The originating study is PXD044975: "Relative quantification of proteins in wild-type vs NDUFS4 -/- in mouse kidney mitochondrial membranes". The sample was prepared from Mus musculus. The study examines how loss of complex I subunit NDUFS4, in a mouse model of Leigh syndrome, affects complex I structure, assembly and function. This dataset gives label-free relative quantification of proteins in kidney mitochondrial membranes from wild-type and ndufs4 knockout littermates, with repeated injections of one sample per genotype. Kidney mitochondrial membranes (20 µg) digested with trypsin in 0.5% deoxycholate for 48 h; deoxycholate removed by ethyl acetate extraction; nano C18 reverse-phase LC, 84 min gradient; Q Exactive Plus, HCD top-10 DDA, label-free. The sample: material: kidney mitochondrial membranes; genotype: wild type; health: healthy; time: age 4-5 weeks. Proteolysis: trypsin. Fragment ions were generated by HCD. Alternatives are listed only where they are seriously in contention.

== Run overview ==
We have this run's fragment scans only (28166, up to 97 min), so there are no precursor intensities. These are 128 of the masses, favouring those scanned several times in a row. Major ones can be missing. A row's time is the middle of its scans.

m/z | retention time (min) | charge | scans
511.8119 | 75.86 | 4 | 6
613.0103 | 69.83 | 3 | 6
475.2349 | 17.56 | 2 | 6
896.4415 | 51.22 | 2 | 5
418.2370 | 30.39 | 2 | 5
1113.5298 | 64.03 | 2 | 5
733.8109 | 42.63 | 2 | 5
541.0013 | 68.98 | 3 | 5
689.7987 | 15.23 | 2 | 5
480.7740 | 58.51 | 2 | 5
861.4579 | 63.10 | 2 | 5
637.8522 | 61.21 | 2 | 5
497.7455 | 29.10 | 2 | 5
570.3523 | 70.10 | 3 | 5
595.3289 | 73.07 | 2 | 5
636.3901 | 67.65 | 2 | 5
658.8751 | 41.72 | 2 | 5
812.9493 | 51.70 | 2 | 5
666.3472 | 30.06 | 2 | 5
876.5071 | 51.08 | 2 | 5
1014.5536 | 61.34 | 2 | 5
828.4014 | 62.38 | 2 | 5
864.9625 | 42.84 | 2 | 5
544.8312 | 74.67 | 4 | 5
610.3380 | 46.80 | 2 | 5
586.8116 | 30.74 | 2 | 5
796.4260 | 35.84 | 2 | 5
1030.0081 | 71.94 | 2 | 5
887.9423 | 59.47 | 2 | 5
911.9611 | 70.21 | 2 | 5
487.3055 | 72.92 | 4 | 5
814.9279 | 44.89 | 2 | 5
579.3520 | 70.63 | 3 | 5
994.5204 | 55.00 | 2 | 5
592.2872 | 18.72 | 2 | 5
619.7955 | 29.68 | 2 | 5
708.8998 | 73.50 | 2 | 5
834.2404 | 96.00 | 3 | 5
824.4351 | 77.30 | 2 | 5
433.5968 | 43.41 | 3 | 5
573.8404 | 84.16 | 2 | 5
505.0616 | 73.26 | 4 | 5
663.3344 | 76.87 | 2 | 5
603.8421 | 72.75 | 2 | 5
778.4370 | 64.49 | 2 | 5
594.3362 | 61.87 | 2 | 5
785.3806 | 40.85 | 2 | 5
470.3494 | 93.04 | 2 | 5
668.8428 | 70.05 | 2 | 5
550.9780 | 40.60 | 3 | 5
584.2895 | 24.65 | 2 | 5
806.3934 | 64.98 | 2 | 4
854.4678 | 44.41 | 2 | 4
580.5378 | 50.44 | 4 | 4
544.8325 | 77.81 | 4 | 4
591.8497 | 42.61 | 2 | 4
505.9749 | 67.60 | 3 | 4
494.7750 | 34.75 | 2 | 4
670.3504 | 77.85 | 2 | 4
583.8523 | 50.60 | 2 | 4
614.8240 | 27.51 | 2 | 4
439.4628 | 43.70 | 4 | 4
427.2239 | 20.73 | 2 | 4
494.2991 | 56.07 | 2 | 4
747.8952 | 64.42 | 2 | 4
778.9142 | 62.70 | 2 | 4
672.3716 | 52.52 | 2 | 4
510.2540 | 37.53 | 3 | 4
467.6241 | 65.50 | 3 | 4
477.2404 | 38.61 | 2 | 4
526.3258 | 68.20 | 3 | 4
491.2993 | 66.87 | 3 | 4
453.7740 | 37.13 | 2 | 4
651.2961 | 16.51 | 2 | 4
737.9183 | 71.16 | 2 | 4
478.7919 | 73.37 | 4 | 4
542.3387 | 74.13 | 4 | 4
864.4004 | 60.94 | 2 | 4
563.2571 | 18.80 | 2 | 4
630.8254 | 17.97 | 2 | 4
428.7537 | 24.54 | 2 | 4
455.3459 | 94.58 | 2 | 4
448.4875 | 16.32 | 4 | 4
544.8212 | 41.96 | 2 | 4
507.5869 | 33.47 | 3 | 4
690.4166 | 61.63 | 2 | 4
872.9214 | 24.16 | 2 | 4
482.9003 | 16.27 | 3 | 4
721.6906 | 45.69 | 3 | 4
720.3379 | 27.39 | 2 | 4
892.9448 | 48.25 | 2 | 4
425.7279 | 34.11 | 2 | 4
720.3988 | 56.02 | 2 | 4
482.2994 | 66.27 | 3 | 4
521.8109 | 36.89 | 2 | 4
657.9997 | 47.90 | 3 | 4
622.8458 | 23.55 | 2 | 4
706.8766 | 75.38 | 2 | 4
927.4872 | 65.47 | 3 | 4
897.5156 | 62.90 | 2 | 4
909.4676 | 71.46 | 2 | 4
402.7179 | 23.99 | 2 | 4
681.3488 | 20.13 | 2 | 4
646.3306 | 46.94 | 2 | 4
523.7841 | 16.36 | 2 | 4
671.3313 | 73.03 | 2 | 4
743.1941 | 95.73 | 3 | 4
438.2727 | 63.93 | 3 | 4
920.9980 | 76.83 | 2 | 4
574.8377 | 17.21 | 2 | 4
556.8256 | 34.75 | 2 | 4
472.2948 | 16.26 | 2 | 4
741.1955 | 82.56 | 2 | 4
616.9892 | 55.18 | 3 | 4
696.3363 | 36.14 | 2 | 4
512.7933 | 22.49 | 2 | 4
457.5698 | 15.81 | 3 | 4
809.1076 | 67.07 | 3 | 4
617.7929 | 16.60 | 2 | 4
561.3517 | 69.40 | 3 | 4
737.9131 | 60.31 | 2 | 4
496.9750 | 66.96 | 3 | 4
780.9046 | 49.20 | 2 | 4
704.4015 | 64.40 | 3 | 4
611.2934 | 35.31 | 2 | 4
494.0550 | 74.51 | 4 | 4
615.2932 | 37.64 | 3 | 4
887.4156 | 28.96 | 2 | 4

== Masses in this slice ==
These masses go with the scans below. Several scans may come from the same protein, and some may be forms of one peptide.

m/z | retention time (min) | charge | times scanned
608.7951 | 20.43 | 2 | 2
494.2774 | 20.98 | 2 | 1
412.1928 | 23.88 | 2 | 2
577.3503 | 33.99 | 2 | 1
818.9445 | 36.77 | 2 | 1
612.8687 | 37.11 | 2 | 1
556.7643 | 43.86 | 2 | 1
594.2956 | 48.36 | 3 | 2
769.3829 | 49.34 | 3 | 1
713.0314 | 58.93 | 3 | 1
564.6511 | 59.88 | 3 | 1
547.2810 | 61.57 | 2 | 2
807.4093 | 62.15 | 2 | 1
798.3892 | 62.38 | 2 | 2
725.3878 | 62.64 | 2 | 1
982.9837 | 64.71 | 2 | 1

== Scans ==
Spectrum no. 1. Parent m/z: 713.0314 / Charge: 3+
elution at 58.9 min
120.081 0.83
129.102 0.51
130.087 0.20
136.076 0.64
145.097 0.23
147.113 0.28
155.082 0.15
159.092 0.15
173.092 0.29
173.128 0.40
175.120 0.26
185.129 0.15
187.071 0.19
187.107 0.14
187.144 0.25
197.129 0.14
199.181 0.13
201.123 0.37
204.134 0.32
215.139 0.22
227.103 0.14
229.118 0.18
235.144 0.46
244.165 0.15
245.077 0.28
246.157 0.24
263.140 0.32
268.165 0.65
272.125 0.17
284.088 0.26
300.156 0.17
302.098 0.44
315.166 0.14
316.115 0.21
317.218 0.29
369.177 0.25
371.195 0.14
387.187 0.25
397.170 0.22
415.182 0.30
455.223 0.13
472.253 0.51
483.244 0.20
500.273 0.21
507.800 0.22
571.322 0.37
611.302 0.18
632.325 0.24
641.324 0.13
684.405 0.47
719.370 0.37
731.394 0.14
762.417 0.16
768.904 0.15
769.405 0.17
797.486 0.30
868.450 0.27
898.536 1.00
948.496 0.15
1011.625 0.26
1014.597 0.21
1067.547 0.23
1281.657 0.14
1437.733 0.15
Suggested sequence: ATLADEVGVDVAQHVAEDLGK, 99%
Protein: Trifunctional enzyme subunit alpha, mitochondrial (Hadha, Q8BMS1)
Peak identities: 129.102 is y1-H2O, 130.087 is y1-NH3, 145.097 is a2, 147.113 is y1, 155.082 is b2-H2O, 173.092 is b2, 187.107 is y2-NH3, 204.134 is y2, 268.165 is b3-H2O, 272.125 is int(GVD), 300.156 is int(LAD), 316.115 is int(ADE), 317.218 is y3, 371.195 is int(VGVD), 415.182 is int(ADEV), 632.325 is y6, 641.324 is y12++, 719.370 is y14++, 731.394 is y7, 768.904 is y15++, 769.405 is y15++ isotope, 868.450 is y8, 1067.547 is y10, 1437.733 is y14

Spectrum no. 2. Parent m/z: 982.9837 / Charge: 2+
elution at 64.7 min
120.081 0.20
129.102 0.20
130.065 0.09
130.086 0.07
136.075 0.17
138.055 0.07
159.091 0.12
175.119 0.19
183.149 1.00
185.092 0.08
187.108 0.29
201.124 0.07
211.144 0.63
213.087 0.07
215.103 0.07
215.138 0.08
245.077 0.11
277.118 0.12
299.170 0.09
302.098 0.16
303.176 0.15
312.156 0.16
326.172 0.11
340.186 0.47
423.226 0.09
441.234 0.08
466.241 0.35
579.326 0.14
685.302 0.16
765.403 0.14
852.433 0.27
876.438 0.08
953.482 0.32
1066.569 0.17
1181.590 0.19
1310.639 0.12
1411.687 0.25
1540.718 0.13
Suggested sequence: DVPLETEDLTSWLYQR, 99%
Protein: Acyl-CoA:lysophosphatidylglycerol acyltransferase 1 (Lpgat1, Q91YX5)
Peak identities: 136.075 is immonium Y, 159.091 is immonium W, 175.119 is y1, 183.149 is int(PL-CO), 187.108 is a2, 211.144 is int(PL), 215.103 is b2, 215.138 is int(LT), 245.077 is int(ED), 303.176 is y2, 312.156 is b3, 340.186 is int(PLE), 441.234 is int(PLET), 466.241 is y3, 579.326 is y4, 685.302 is int(PLETED), 765.403 is y5, 852.433 is y6, 953.482 is y7, 1066.569 is y8, 1181.590 is y9, 1310.639 is y10, 1411.687 is y11, 1540.718 is y12

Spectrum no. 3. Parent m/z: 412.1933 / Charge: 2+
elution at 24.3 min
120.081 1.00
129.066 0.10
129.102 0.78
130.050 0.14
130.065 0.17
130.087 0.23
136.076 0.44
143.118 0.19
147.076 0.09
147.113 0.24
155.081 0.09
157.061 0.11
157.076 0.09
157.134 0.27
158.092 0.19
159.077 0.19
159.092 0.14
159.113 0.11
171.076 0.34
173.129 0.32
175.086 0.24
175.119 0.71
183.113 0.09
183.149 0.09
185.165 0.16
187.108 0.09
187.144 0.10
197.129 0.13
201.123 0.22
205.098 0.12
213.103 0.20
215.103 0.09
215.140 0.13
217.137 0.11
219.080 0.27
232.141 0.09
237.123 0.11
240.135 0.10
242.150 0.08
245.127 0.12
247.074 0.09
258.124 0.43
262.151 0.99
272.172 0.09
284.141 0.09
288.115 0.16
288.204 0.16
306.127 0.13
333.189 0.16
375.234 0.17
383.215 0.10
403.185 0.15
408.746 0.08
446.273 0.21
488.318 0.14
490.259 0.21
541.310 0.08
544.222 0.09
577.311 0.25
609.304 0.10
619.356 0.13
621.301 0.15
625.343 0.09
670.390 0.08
Suggested sequence: DMMLTGR, 98%
Protein: Trifunctional enzyme subunit alpha, mitochondrial (Hadha, Q8BMS1)
Peak identities: 158.092 is y1-NH3, 175.119 is y1, 219.080 is a2, 232.141 is y2, 247.074 is b2, 333.189 is y3, 403.185 is precursor-H2O++, 446.273 is y4, 577.311 is y5

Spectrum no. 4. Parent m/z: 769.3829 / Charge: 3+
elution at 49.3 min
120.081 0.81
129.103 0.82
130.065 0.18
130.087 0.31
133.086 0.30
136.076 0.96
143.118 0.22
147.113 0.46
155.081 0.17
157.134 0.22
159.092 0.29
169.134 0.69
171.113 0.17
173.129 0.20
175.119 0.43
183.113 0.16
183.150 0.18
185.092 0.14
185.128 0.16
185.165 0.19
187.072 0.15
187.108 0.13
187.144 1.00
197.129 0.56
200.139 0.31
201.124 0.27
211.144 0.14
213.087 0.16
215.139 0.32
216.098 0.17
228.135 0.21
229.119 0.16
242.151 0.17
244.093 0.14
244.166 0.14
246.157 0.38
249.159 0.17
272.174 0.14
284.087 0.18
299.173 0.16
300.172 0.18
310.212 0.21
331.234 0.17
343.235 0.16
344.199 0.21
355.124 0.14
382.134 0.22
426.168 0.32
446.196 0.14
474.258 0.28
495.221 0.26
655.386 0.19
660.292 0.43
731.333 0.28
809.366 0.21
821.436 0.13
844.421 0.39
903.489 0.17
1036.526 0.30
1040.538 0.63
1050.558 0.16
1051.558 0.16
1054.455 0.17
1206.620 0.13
Suggested sequence: DEHIPDSPYLVPVIAPSDDAR, 99%
Protein: Filamin-B (Flnb, Q80X90)
Peak identities: 136.076 is immonium Y, 175.119 is y1, 246.157 is y2, 310.212 is int(LVP), 382.134 is b3, 446.196 is b8++, 495.221 is b4, 660.292 is y6, 731.333 is y7, 844.421 is y8, 1040.538 is y10, 1054.455 is b9

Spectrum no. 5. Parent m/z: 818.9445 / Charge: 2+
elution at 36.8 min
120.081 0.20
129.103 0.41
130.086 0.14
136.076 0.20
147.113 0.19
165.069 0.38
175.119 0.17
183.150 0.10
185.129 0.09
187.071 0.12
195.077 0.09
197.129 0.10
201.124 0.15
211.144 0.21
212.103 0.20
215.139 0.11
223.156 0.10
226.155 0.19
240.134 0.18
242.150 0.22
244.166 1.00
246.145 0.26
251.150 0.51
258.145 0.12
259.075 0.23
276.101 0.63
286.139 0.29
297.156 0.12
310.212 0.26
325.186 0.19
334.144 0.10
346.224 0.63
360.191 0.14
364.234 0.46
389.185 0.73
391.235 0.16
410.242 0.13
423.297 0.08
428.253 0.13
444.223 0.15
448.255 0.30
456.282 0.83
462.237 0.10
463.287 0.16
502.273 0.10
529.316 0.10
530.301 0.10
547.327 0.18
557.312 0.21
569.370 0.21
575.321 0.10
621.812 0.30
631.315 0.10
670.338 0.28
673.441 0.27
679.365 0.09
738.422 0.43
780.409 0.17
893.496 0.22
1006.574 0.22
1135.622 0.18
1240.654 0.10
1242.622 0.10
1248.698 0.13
Suggested sequence: M[+15.9949]QLLEIITTDKTSK, 99%
Protein: Trifunctional enzyme subunit alpha, mitochondrial (Hadha, Q8BMS1)
Peak identities: 129.103 is y1-H2O, 130.086 is y1-NH3, 147.113 is y1, 212.103 is b2-CH4SO, 259.075 is b2-NH3, 276.101 is b2, 325.186 is b3-CH4SO, 389.185 is b3, 463.287 is y4, 502.273 is b4, 631.315 is b5, 679.365 is y6, 780.409 is y7, 893.496 is y8, 1006.574 is y9, 1135.622 is y10, 1248.698 is y11

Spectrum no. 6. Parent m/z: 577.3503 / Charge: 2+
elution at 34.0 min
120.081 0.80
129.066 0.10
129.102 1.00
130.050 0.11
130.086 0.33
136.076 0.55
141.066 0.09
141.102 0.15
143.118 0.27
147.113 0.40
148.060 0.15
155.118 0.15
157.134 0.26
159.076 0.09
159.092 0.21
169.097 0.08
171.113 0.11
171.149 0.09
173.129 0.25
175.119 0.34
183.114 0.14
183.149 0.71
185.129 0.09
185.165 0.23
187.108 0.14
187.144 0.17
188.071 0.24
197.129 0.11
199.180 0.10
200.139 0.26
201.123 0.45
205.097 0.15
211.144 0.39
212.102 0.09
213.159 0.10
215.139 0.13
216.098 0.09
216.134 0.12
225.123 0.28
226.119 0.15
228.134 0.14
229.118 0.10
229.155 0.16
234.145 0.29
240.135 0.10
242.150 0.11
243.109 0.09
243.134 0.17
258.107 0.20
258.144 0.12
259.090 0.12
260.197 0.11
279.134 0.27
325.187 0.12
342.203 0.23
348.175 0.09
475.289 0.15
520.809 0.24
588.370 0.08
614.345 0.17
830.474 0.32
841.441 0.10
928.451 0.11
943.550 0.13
Suggested sequence: LPINQIAAVSK, 99%
Protein: Trifunctional enzyme subunit alpha, mitochondrial (Hadha, Q8BMS1)
Peak identities: 129.102 is y1-H2O, 130.086 is y1-NH3, 147.113 is y1, 183.149 is a2, 211.144 is b2, 216.134 is y2-H2O, 234.145 is y2, 240.135 is int(AVS-H2O), 242.150 is int(AAV), 258.144 is int(AVS), 325.187 is int(PIN), 475.289 is y5, 520.809 is y10++, 588.370 is y6, 830.474 is y8, 943.550 is y9

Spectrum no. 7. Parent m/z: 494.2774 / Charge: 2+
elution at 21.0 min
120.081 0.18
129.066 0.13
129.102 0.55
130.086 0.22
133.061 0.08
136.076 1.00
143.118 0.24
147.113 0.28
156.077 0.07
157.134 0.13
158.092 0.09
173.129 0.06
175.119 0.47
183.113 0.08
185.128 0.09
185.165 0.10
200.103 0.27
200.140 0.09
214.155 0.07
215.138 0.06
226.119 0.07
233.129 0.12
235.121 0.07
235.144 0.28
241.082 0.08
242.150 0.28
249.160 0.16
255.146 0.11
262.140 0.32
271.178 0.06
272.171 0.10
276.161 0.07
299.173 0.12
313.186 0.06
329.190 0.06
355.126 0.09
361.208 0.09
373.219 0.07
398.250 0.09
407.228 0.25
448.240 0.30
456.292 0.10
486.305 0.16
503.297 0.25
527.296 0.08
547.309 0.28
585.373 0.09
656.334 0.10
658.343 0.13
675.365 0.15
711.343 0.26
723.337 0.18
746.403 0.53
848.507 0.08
Suggested sequence: AGIAQVSVDK, 99%
Protein: Trifunctional enzyme subunit alpha, mitochondrial (Hadha, Q8BMS1)
Peak identities: 129.066 is b2, 129.102 is y1-H2O, 130.086 is y1-NH3, 147.113 is y1, 214.155 is a3, 242.150 is b3, 262.140 is y2, 299.173 is int(AQV), 313.186 is b4, 361.208 is y3, 448.240 is y4, 547.309 is y5, 658.343 is y6-NH3, 675.365 is y6, 746.403 is y7

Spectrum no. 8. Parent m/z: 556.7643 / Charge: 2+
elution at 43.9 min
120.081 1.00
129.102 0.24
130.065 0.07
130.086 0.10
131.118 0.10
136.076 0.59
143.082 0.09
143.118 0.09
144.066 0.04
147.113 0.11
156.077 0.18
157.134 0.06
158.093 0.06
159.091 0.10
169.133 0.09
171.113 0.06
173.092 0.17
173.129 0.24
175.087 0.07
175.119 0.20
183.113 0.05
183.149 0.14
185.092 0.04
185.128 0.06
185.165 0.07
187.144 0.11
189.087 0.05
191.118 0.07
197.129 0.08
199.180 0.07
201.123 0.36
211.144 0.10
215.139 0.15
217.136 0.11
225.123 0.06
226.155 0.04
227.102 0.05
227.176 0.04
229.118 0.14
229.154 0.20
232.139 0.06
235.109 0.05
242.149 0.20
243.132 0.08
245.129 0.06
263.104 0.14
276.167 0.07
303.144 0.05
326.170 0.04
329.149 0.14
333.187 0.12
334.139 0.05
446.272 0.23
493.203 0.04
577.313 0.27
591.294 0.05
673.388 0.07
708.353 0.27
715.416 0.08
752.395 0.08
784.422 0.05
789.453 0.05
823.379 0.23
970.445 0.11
Against scan 3, the neutral mass is about 289.14 Da heavier. The peaks in common include scan 3's y1, y2, y3, y4 and y5.
Suggested sequence: AAFDMMLTGR, 99%
Protein: Trifunctional enzyme subunit alpha, mitochondrial (Hadha, Q8BMS1)
Peak identities: 120.081 is immonium F, 143.082 is b2, 158.093 is y1-NH3, 175.119 is y1, 232.139 is y2, 333.187 is y3, 334.139 is int(AFD), 446.272 is y4, 577.313 is y5, 708.353 is y6, 823.379 is y7, 970.445 is y8

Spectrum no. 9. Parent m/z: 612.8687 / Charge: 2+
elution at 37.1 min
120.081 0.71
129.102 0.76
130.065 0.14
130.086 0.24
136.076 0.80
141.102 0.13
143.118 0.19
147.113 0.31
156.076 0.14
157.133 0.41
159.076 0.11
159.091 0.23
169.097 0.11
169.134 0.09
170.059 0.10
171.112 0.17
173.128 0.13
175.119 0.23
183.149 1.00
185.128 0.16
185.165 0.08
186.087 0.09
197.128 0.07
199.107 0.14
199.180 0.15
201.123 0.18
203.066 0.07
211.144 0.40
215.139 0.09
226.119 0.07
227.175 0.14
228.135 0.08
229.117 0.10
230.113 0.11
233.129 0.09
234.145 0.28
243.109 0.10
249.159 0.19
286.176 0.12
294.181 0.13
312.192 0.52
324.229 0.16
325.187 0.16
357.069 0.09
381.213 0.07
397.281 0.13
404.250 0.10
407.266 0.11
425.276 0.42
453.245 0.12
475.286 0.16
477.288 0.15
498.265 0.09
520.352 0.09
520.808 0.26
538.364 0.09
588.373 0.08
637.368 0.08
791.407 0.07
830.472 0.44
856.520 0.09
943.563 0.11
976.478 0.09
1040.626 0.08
Compared with scan 6, this peptide measures about 71.04 Da heavier. Shared peaks include scan 6's y1, y2, y5, y6, y8, y9 and y10++.
Suggested sequence: ALPINQIAAVSK, 99%
Protein: Trifunctional enzyme subunit alpha, mitochondrial (Hadha, Q8BMS1)
Peak identities: 129.102 is y1-H2O, 130.086 is y1-NH3, 147.113 is y1, 157.133 is a2, 185.128 is b2, 234.145 is y2, 286.176 is y6-NH3++, 324.229 is int(LPI), 325.187 is int(PIN), 404.250 is y4, 453.245 is int(PINQ), 475.286 is y5, 520.808 is y10++, 588.373 is y6, 637.368 is b6, 830.472 is y8, 943.563 is y9

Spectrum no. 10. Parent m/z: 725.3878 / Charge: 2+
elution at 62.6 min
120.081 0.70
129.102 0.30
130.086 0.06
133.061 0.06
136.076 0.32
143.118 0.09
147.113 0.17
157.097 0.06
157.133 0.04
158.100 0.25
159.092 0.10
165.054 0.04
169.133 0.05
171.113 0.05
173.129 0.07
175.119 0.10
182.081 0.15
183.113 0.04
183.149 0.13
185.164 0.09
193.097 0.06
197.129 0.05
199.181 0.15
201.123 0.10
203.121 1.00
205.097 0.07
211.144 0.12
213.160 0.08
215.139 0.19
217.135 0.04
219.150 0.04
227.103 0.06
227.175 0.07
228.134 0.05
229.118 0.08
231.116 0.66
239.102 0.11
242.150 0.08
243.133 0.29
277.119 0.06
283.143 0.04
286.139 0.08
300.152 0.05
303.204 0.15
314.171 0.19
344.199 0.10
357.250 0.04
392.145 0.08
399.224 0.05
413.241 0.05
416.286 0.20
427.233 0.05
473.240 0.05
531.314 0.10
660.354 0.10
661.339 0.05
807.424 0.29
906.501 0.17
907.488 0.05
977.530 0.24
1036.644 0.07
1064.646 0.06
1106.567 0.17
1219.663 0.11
Suggested sequence: MVIEAVFEDLGVK, 99%
Protein: Trifunctional enzyme subunit alpha, mitochondrial (Hadha, Q8BMS1)
Peak identities: 120.081 is immonium F, 129.102 is y1-H2O, 130.086 is y1-NH3, 143.118 is int(AV-CO), 147.113 is y1, 157.097 is int(GV), 171.113 is int(AV), 185.164 is int(VI-CO), 201.123 is int(DL-CO), 203.121 is a2, 213.160 is int(VI), 215.139 is int(IE-CO), 229.118 is int(DL), 231.116 is b2, 243.133 is int(IE), 277.119 is int(FE), 286.139 is int(DLG), 300.152 is int(EAV), 303.204 is y3, 314.171 is int(IEA), 344.199 is b3, 392.145 is int(FED), 413.241 is int(VIEA), 416.286 is y4, 473.240 is b4, 531.314 is y5, 660.354 is y6, 807.424 is y7, 906.501 is y8, 977.530 is y9, 1106.567 is y10, 1219.663 is y11

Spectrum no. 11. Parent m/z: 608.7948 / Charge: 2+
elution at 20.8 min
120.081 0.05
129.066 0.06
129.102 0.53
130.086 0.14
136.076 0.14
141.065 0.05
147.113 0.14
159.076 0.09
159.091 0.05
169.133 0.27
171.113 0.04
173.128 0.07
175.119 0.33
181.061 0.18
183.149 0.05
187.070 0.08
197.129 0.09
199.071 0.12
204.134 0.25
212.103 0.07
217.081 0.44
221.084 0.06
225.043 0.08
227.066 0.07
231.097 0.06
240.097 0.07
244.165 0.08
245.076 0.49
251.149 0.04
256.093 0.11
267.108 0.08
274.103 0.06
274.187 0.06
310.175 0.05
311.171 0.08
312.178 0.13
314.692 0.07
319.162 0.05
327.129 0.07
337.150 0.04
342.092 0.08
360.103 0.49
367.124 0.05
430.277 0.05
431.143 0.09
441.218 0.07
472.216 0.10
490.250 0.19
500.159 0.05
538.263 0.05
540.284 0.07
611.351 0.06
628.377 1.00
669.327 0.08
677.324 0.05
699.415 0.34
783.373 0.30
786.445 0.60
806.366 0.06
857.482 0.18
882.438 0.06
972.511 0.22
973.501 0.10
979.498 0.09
Suggested sequence: DEDASAPTGVVR, 99%
Protein: Immunity-related GTPase family M protein 1 (Irgm1, Q60766)
Peak identities: 141.065 is int(AS-H2O), 159.076 is int(AS), 175.119 is y1, 187.070 is int(DA), 217.081 is a2, 227.066 is b2-H2O, 245.076 is b2, 256.093 is int(DAS-H2O), 274.103 is int(DAS), 274.187 is y2, 314.692 is y6++, 342.092 is b3-H2O, 360.103 is b3, 430.277 is y4, 431.143 is b4, 500.159 is b5-H2O, 611.351 is y6-NH3, 628.377 is y6, 699.415 is y7, 786.445 is y8, 857.482 is y9, 972.511 is y10

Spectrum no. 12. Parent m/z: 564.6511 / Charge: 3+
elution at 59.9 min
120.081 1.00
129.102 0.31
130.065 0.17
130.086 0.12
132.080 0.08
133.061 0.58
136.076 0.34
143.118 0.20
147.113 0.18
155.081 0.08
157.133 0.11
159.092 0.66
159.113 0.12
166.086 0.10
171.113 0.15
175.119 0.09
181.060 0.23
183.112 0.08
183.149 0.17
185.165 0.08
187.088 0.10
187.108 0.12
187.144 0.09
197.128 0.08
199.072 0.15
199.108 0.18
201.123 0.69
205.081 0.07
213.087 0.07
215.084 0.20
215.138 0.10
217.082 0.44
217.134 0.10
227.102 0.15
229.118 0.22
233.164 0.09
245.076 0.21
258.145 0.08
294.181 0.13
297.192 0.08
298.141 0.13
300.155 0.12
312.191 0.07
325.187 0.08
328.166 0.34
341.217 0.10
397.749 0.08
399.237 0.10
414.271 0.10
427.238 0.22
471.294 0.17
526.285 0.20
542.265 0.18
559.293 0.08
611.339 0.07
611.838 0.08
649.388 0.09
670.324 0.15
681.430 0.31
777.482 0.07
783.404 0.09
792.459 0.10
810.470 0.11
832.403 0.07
Suggested sequence: [+26.0157]-MGLVDQLVEPLGPGIK, 90%
Protein: Trifunctional enzyme subunit alpha, mitochondrial (Hadha, Q8BMS1)
Peak identities: 129.102 is y1-H2O, 130.086 is y1-NH3, 147.113 is y1, 159.113 is y3++, 187.088 is a2, 215.084 is b2, 325.187 is int(LGPG), 328.166 is b3, 341.217 is y7++, 414.271 is y4, 427.238 is b4, 471.294 is y5, 542.265 is b5, 670.324 is b6, 681.430 is y7, 783.404 is b7, 792.459 is y8-H2O, 810.470 is y8

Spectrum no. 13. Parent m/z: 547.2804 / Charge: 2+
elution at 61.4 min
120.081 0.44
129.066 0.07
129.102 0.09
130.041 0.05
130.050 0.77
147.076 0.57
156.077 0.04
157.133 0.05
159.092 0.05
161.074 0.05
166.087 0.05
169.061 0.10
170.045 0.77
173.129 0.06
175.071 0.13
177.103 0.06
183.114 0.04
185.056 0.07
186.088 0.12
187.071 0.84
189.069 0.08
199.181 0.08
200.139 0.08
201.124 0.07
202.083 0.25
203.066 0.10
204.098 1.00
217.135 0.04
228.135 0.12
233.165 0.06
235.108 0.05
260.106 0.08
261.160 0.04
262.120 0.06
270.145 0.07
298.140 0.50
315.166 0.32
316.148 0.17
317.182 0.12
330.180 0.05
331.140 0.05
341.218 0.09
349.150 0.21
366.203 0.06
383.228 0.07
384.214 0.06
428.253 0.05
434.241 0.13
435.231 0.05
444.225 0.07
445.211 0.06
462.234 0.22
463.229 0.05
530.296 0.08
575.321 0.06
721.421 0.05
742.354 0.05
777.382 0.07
Suggested sequence: DSIFSNLIGQ, 99%
Protein: Trifunctional enzyme subunit alpha, mitochondrial (Hadha, Q8BMS1)
Peak identities: 120.081 is immonium F, 129.066 is y1-H2O, 130.050 is y1-NH3, 147.076 is y1, 173.129 is int(SI-CO), 175.071 is a2, 183.114 is int(SI-H2O), 185.056 is b2-H2O, 186.088 is y2-H2O, 187.071 is y2-NH3, 200.139 is int(NL-CO), 201.124 is int(SI), 202.083 is int(SN), 203.066 is b2, 204.098 is y2, 228.135 is int(NL), 233.165 is int(IF-CO), 235.108 is int(FS), 261.160 is int(IF), 298.140 is b3-H2O, 315.166 is int(SNL), 316.148 is b3, 317.182 is y3, 331.140 is int(FSN-H2O), 341.218 is int(NLI), 349.150 is int(FSN), 428.253 is int(SNLI), 445.211 is b4-H2O, 462.234 is int(IFSN), 777.382 is b7

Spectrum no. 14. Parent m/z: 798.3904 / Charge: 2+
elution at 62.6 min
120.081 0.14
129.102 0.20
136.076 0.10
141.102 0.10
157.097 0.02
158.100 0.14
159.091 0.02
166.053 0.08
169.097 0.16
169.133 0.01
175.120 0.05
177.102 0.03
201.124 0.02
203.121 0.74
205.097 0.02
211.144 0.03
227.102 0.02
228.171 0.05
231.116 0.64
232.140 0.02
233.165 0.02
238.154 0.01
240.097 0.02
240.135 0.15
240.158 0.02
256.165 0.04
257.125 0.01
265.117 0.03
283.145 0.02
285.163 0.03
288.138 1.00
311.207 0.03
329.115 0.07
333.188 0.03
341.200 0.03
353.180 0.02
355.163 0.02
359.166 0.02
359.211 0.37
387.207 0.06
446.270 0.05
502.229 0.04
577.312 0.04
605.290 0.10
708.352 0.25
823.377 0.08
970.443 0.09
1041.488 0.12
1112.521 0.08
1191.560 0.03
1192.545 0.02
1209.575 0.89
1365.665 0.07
Relative to scan 8, this peptide measures about 483.25 Da heavier. Recurring here: that scan's y1, y2, y3, y4, y5, y6, y7 and y8.
Suggested sequence: MVGVPAAFDMMLTGR, 99%
Protein: Trifunctional enzyme subunit alpha, mitochondrial (Hadha, Q8BMS1)
Peak identities: 120.081 is immonium F, 129.102 is int(VG-CO), 141.102 is int(PA-CO), 157.097 is int(VG), 169.097 is int(PA), 175.120 is y1, 203.121 is a2, 231.116 is b2, 232.140 is y2, 240.135 is int(PAA), 256.165 is int(VGV), 288.138 is b3, 333.188 is y3, 359.211 is a4, 387.207 is b4, 446.270 is y4, 502.229 is int(PAAFD), 577.312 is y5, 605.290 is y11++, 708.352 is y6, 823.377 is y7, 970.443 is y8, 1041.488 is y9, 1112.521 is y10, 1191.560 is y11-H2O, 1192.545 is y11-NH3, 1209.575 is y11, 1365.665 is y13

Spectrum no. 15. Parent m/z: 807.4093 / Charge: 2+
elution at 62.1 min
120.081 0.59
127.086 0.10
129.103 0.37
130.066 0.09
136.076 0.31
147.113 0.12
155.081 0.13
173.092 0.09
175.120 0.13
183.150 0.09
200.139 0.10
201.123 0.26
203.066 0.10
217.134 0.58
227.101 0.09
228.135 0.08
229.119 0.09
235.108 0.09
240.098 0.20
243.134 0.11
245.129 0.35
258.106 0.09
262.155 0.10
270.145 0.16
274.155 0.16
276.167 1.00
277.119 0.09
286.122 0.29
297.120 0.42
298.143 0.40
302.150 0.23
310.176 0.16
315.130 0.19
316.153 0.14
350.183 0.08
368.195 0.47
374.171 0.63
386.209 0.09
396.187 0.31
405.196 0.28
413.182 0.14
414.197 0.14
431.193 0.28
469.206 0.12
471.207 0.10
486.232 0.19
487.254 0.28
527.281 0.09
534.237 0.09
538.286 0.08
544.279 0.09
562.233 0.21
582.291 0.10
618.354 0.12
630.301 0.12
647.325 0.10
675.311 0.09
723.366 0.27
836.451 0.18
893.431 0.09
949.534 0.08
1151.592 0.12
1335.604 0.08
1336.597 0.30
Suggested sequence: DSIFSN[+0.9840]LIGQLDYK, 98%
Protein: Trifunctional enzyme subunit alpha, mitochondrial (Hadha, Q8BMS1)
Peak identities: 120.081 is immonium F, 129.103 is y1-H2O, 136.076 is immonium Y, 147.113 is y1, 203.066 is b2, 298.143 is b3-H2O, 310.176 is y2, 316.153 is b3, 538.286 is y4, 723.366 is y6, 836.451 is y7, 949.534 is y8, 1151.592 is y10

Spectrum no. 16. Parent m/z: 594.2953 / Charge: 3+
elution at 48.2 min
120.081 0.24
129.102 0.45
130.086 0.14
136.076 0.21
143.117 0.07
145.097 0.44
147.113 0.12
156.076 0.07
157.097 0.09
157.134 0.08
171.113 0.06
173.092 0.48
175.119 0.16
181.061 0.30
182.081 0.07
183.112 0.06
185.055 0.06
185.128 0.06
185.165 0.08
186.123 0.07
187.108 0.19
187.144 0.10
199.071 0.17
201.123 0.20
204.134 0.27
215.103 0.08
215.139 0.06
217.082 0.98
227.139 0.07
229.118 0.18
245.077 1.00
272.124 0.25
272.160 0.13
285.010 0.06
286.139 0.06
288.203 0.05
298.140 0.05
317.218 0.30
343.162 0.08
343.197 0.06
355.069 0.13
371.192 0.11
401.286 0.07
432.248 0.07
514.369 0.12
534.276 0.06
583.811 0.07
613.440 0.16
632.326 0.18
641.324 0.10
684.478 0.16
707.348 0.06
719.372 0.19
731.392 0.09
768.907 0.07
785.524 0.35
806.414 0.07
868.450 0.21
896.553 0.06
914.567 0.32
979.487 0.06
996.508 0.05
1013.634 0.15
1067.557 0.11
Compared with scan 1, the neutral mass is about 356.21 Da lighter. Recurring here: scan 1's y3, y6, y7, y8, y10, y12++, y14++ and y15++.
Suggested sequence: DEVGVDVAQHVAEDLGK, 99%
Protein: Trifunctional enzyme subunit alpha, mitochondrial (Hadha, Q8BMS1)
Peak identities: 129.102 is y1-H2O, 130.086 is y1-NH3, 147.113 is y1, 186.123 is y2-H2O, 187.108 is y2-NH3, 204.134 is y2, 217.082 is a2, 245.077 is b2, 272.124 is int(GVD), 286.139 is int(EVG), 317.218 is y3, 371.192 is int(VGVD), 432.248 is y4, 534.276 is y10++, 583.811 is y11++, 632.326 is y6, 641.324 is y12++, 719.372 is y14++, 731.392 is y7, 768.907 is y15++, 868.450 is y8, 979.487 is y9-NH3, 996.508 is y9, 1067.557 is y10

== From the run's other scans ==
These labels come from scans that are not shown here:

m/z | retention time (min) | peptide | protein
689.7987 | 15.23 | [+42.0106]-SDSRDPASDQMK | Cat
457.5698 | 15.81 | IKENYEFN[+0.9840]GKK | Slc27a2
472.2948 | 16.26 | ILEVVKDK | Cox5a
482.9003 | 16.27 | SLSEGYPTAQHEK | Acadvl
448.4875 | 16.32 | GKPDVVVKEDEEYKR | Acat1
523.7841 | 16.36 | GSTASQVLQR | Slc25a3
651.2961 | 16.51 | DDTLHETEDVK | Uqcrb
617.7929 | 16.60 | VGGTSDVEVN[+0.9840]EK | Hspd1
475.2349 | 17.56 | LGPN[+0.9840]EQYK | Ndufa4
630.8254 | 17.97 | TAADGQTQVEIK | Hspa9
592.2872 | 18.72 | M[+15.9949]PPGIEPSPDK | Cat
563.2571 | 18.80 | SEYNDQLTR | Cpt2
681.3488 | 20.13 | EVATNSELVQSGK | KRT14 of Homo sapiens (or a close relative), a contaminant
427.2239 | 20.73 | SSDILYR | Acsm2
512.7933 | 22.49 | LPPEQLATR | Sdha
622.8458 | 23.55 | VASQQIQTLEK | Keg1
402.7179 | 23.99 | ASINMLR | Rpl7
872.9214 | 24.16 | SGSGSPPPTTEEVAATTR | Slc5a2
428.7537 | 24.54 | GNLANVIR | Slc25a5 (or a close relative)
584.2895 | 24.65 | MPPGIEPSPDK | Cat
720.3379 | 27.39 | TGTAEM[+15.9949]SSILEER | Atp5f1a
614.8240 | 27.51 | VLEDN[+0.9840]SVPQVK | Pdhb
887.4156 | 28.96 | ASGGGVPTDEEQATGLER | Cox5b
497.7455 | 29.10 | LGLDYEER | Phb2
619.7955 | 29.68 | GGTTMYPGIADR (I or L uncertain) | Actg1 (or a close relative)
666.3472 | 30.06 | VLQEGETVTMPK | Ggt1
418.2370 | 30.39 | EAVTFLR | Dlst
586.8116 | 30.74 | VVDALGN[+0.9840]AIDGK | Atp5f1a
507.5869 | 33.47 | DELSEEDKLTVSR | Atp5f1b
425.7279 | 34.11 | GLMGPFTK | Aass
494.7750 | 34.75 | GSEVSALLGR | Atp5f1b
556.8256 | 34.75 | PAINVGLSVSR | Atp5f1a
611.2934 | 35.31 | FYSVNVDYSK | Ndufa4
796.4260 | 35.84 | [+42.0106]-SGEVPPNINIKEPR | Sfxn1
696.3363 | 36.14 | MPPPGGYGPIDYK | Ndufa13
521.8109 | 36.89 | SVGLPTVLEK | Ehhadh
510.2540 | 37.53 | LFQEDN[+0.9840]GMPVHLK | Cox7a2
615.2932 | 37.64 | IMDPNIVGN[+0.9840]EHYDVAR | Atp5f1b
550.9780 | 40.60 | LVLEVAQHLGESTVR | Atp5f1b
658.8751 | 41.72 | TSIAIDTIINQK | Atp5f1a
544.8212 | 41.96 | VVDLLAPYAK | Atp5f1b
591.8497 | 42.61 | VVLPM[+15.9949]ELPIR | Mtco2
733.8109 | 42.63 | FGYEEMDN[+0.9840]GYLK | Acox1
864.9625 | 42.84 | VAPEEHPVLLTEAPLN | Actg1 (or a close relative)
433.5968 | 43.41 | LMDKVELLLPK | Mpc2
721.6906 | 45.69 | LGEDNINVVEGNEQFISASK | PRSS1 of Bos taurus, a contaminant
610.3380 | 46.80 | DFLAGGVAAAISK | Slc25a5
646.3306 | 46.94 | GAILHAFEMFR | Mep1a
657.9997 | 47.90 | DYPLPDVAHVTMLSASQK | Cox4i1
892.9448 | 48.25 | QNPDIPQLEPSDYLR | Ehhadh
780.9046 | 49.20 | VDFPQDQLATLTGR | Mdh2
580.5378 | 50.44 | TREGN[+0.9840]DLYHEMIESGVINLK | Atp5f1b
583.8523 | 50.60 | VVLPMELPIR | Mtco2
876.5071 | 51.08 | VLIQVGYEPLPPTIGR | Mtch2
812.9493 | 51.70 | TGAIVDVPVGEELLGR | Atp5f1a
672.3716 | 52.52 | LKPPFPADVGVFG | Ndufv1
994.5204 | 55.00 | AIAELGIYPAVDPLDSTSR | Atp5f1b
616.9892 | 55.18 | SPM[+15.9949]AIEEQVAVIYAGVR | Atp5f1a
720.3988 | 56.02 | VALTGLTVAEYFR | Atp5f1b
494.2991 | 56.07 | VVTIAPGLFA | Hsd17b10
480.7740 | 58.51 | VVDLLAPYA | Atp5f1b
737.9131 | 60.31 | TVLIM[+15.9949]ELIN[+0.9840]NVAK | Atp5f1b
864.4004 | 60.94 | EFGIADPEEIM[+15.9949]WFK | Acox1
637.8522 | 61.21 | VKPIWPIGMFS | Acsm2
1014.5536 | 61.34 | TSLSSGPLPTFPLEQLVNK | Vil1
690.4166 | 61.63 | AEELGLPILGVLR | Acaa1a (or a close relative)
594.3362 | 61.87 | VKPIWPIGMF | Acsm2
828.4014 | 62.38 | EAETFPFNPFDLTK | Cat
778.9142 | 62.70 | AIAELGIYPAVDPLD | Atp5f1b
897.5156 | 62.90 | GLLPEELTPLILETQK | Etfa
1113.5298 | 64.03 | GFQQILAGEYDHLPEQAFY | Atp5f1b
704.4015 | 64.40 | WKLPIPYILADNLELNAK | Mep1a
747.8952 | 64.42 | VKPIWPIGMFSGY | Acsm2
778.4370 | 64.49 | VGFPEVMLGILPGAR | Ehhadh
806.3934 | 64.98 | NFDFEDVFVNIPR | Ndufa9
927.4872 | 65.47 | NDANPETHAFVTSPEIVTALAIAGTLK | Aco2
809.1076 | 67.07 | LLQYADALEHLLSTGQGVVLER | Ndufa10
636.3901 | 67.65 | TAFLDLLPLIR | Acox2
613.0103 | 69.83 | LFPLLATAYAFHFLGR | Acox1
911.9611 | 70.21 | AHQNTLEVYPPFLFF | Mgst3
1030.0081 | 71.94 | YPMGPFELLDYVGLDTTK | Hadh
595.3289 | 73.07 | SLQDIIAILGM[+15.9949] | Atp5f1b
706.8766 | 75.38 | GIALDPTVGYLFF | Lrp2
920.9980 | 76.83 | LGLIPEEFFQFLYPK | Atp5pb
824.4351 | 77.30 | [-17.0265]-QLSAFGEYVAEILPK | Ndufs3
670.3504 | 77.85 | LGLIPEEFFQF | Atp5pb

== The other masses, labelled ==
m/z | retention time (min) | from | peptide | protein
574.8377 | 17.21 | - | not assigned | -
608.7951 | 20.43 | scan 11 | DEDASAPTGVVR | Irgm1
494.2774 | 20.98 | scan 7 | AGIAQVSVDK | Hadha
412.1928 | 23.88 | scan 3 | DMMLTGR | Hadha
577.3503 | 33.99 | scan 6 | LPINQIAAVSK | Hadha
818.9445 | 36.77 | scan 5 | M[+15.9949]QLLEIITTDKTSK | Hadha
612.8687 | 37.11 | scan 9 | ALPINQIAAVSK | Hadha
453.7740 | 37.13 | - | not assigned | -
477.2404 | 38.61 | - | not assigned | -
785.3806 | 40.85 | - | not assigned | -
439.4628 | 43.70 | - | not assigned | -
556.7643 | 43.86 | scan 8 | AAFDMMLTGR | Hadha
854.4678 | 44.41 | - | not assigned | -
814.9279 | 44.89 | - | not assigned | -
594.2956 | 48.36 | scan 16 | DEVGVDVAQHVAEDLGK | Hadha
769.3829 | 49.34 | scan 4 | DEHIPDSPYLVPVIAPSDDAR | Flnb
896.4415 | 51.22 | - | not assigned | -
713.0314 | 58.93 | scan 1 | ATLADEVGVDVAQHVAEDLGK | Hadha
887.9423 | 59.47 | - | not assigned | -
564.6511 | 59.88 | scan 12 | [+26.0157]-MGLVDQLVEPLGPGIK | Hadha
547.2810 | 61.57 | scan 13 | DSIFSNLIGQ | Hadha
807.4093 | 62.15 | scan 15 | DSIFSN[+0.9840]LIGQLDYK | Hadha
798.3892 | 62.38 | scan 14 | MVGVPAAFDMMLTGR | Hadha
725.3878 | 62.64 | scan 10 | MVIEAVFEDLGVK | Hadha
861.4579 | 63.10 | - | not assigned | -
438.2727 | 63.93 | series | likely a PEG-type polymer or detergent, one of a series with steps of C2H4O | -
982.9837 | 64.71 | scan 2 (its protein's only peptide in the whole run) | DVPLETEDLTSWLYQR | Lpgat1 (rests on one peptide)
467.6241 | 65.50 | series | likely a PEG-type polymer or detergent, one of a series with steps of C2H4O | -
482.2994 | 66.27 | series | likely a PEG-type polymer or detergent, one of a series with steps of C2H4O | -
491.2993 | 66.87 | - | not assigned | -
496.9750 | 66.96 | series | likely a PEG-type polymer or detergent, one of a series with steps of C2H4O | -
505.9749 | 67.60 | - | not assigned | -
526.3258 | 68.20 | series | likely a PEG-type polymer or detergent, one of a series with steps of C2H4O | -
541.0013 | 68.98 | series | likely a PEG-type polymer or detergent, one of a series with steps of C2H4O | -
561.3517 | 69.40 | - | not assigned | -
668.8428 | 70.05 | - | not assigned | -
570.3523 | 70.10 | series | likely a PEG-type polymer or detergent, one of a series with steps of C2H4O | -
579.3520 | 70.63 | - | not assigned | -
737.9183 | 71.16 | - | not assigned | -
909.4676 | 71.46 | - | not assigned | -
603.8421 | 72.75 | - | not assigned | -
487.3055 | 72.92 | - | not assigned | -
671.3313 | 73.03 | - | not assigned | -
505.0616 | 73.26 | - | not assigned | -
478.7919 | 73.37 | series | likely a PEG-type polymer or detergent, one of a series with steps of C2H4O | -
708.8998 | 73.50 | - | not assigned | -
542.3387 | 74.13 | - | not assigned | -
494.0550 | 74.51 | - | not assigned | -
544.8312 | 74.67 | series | likely a PEG-type polymer or detergent, one of a series with steps of C2H4O | -
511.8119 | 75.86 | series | likely a PEG-type polymer or detergent, one of a series with steps of C2H4O | -
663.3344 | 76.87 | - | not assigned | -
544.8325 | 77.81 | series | likely a PEG-type polymer or detergent, one of a series with steps of C2H4O | -
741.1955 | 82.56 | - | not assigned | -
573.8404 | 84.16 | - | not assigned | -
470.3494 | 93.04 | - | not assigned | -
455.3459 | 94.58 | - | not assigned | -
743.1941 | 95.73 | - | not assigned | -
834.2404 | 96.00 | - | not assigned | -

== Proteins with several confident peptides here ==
- Scans 1, 3, 5, 6, 7, 8, 9, 10, 12, 13, 14, 15 and 16: 13 peptides of Trifunctional enzyme subunit alpha, mitochondrial (Hadha, Q8BMS1). These scans cover residues 191-205, 215-230, 374-383, 423-436, 443-455, 478-489, 506-519 and 585-605 of its 763 residues.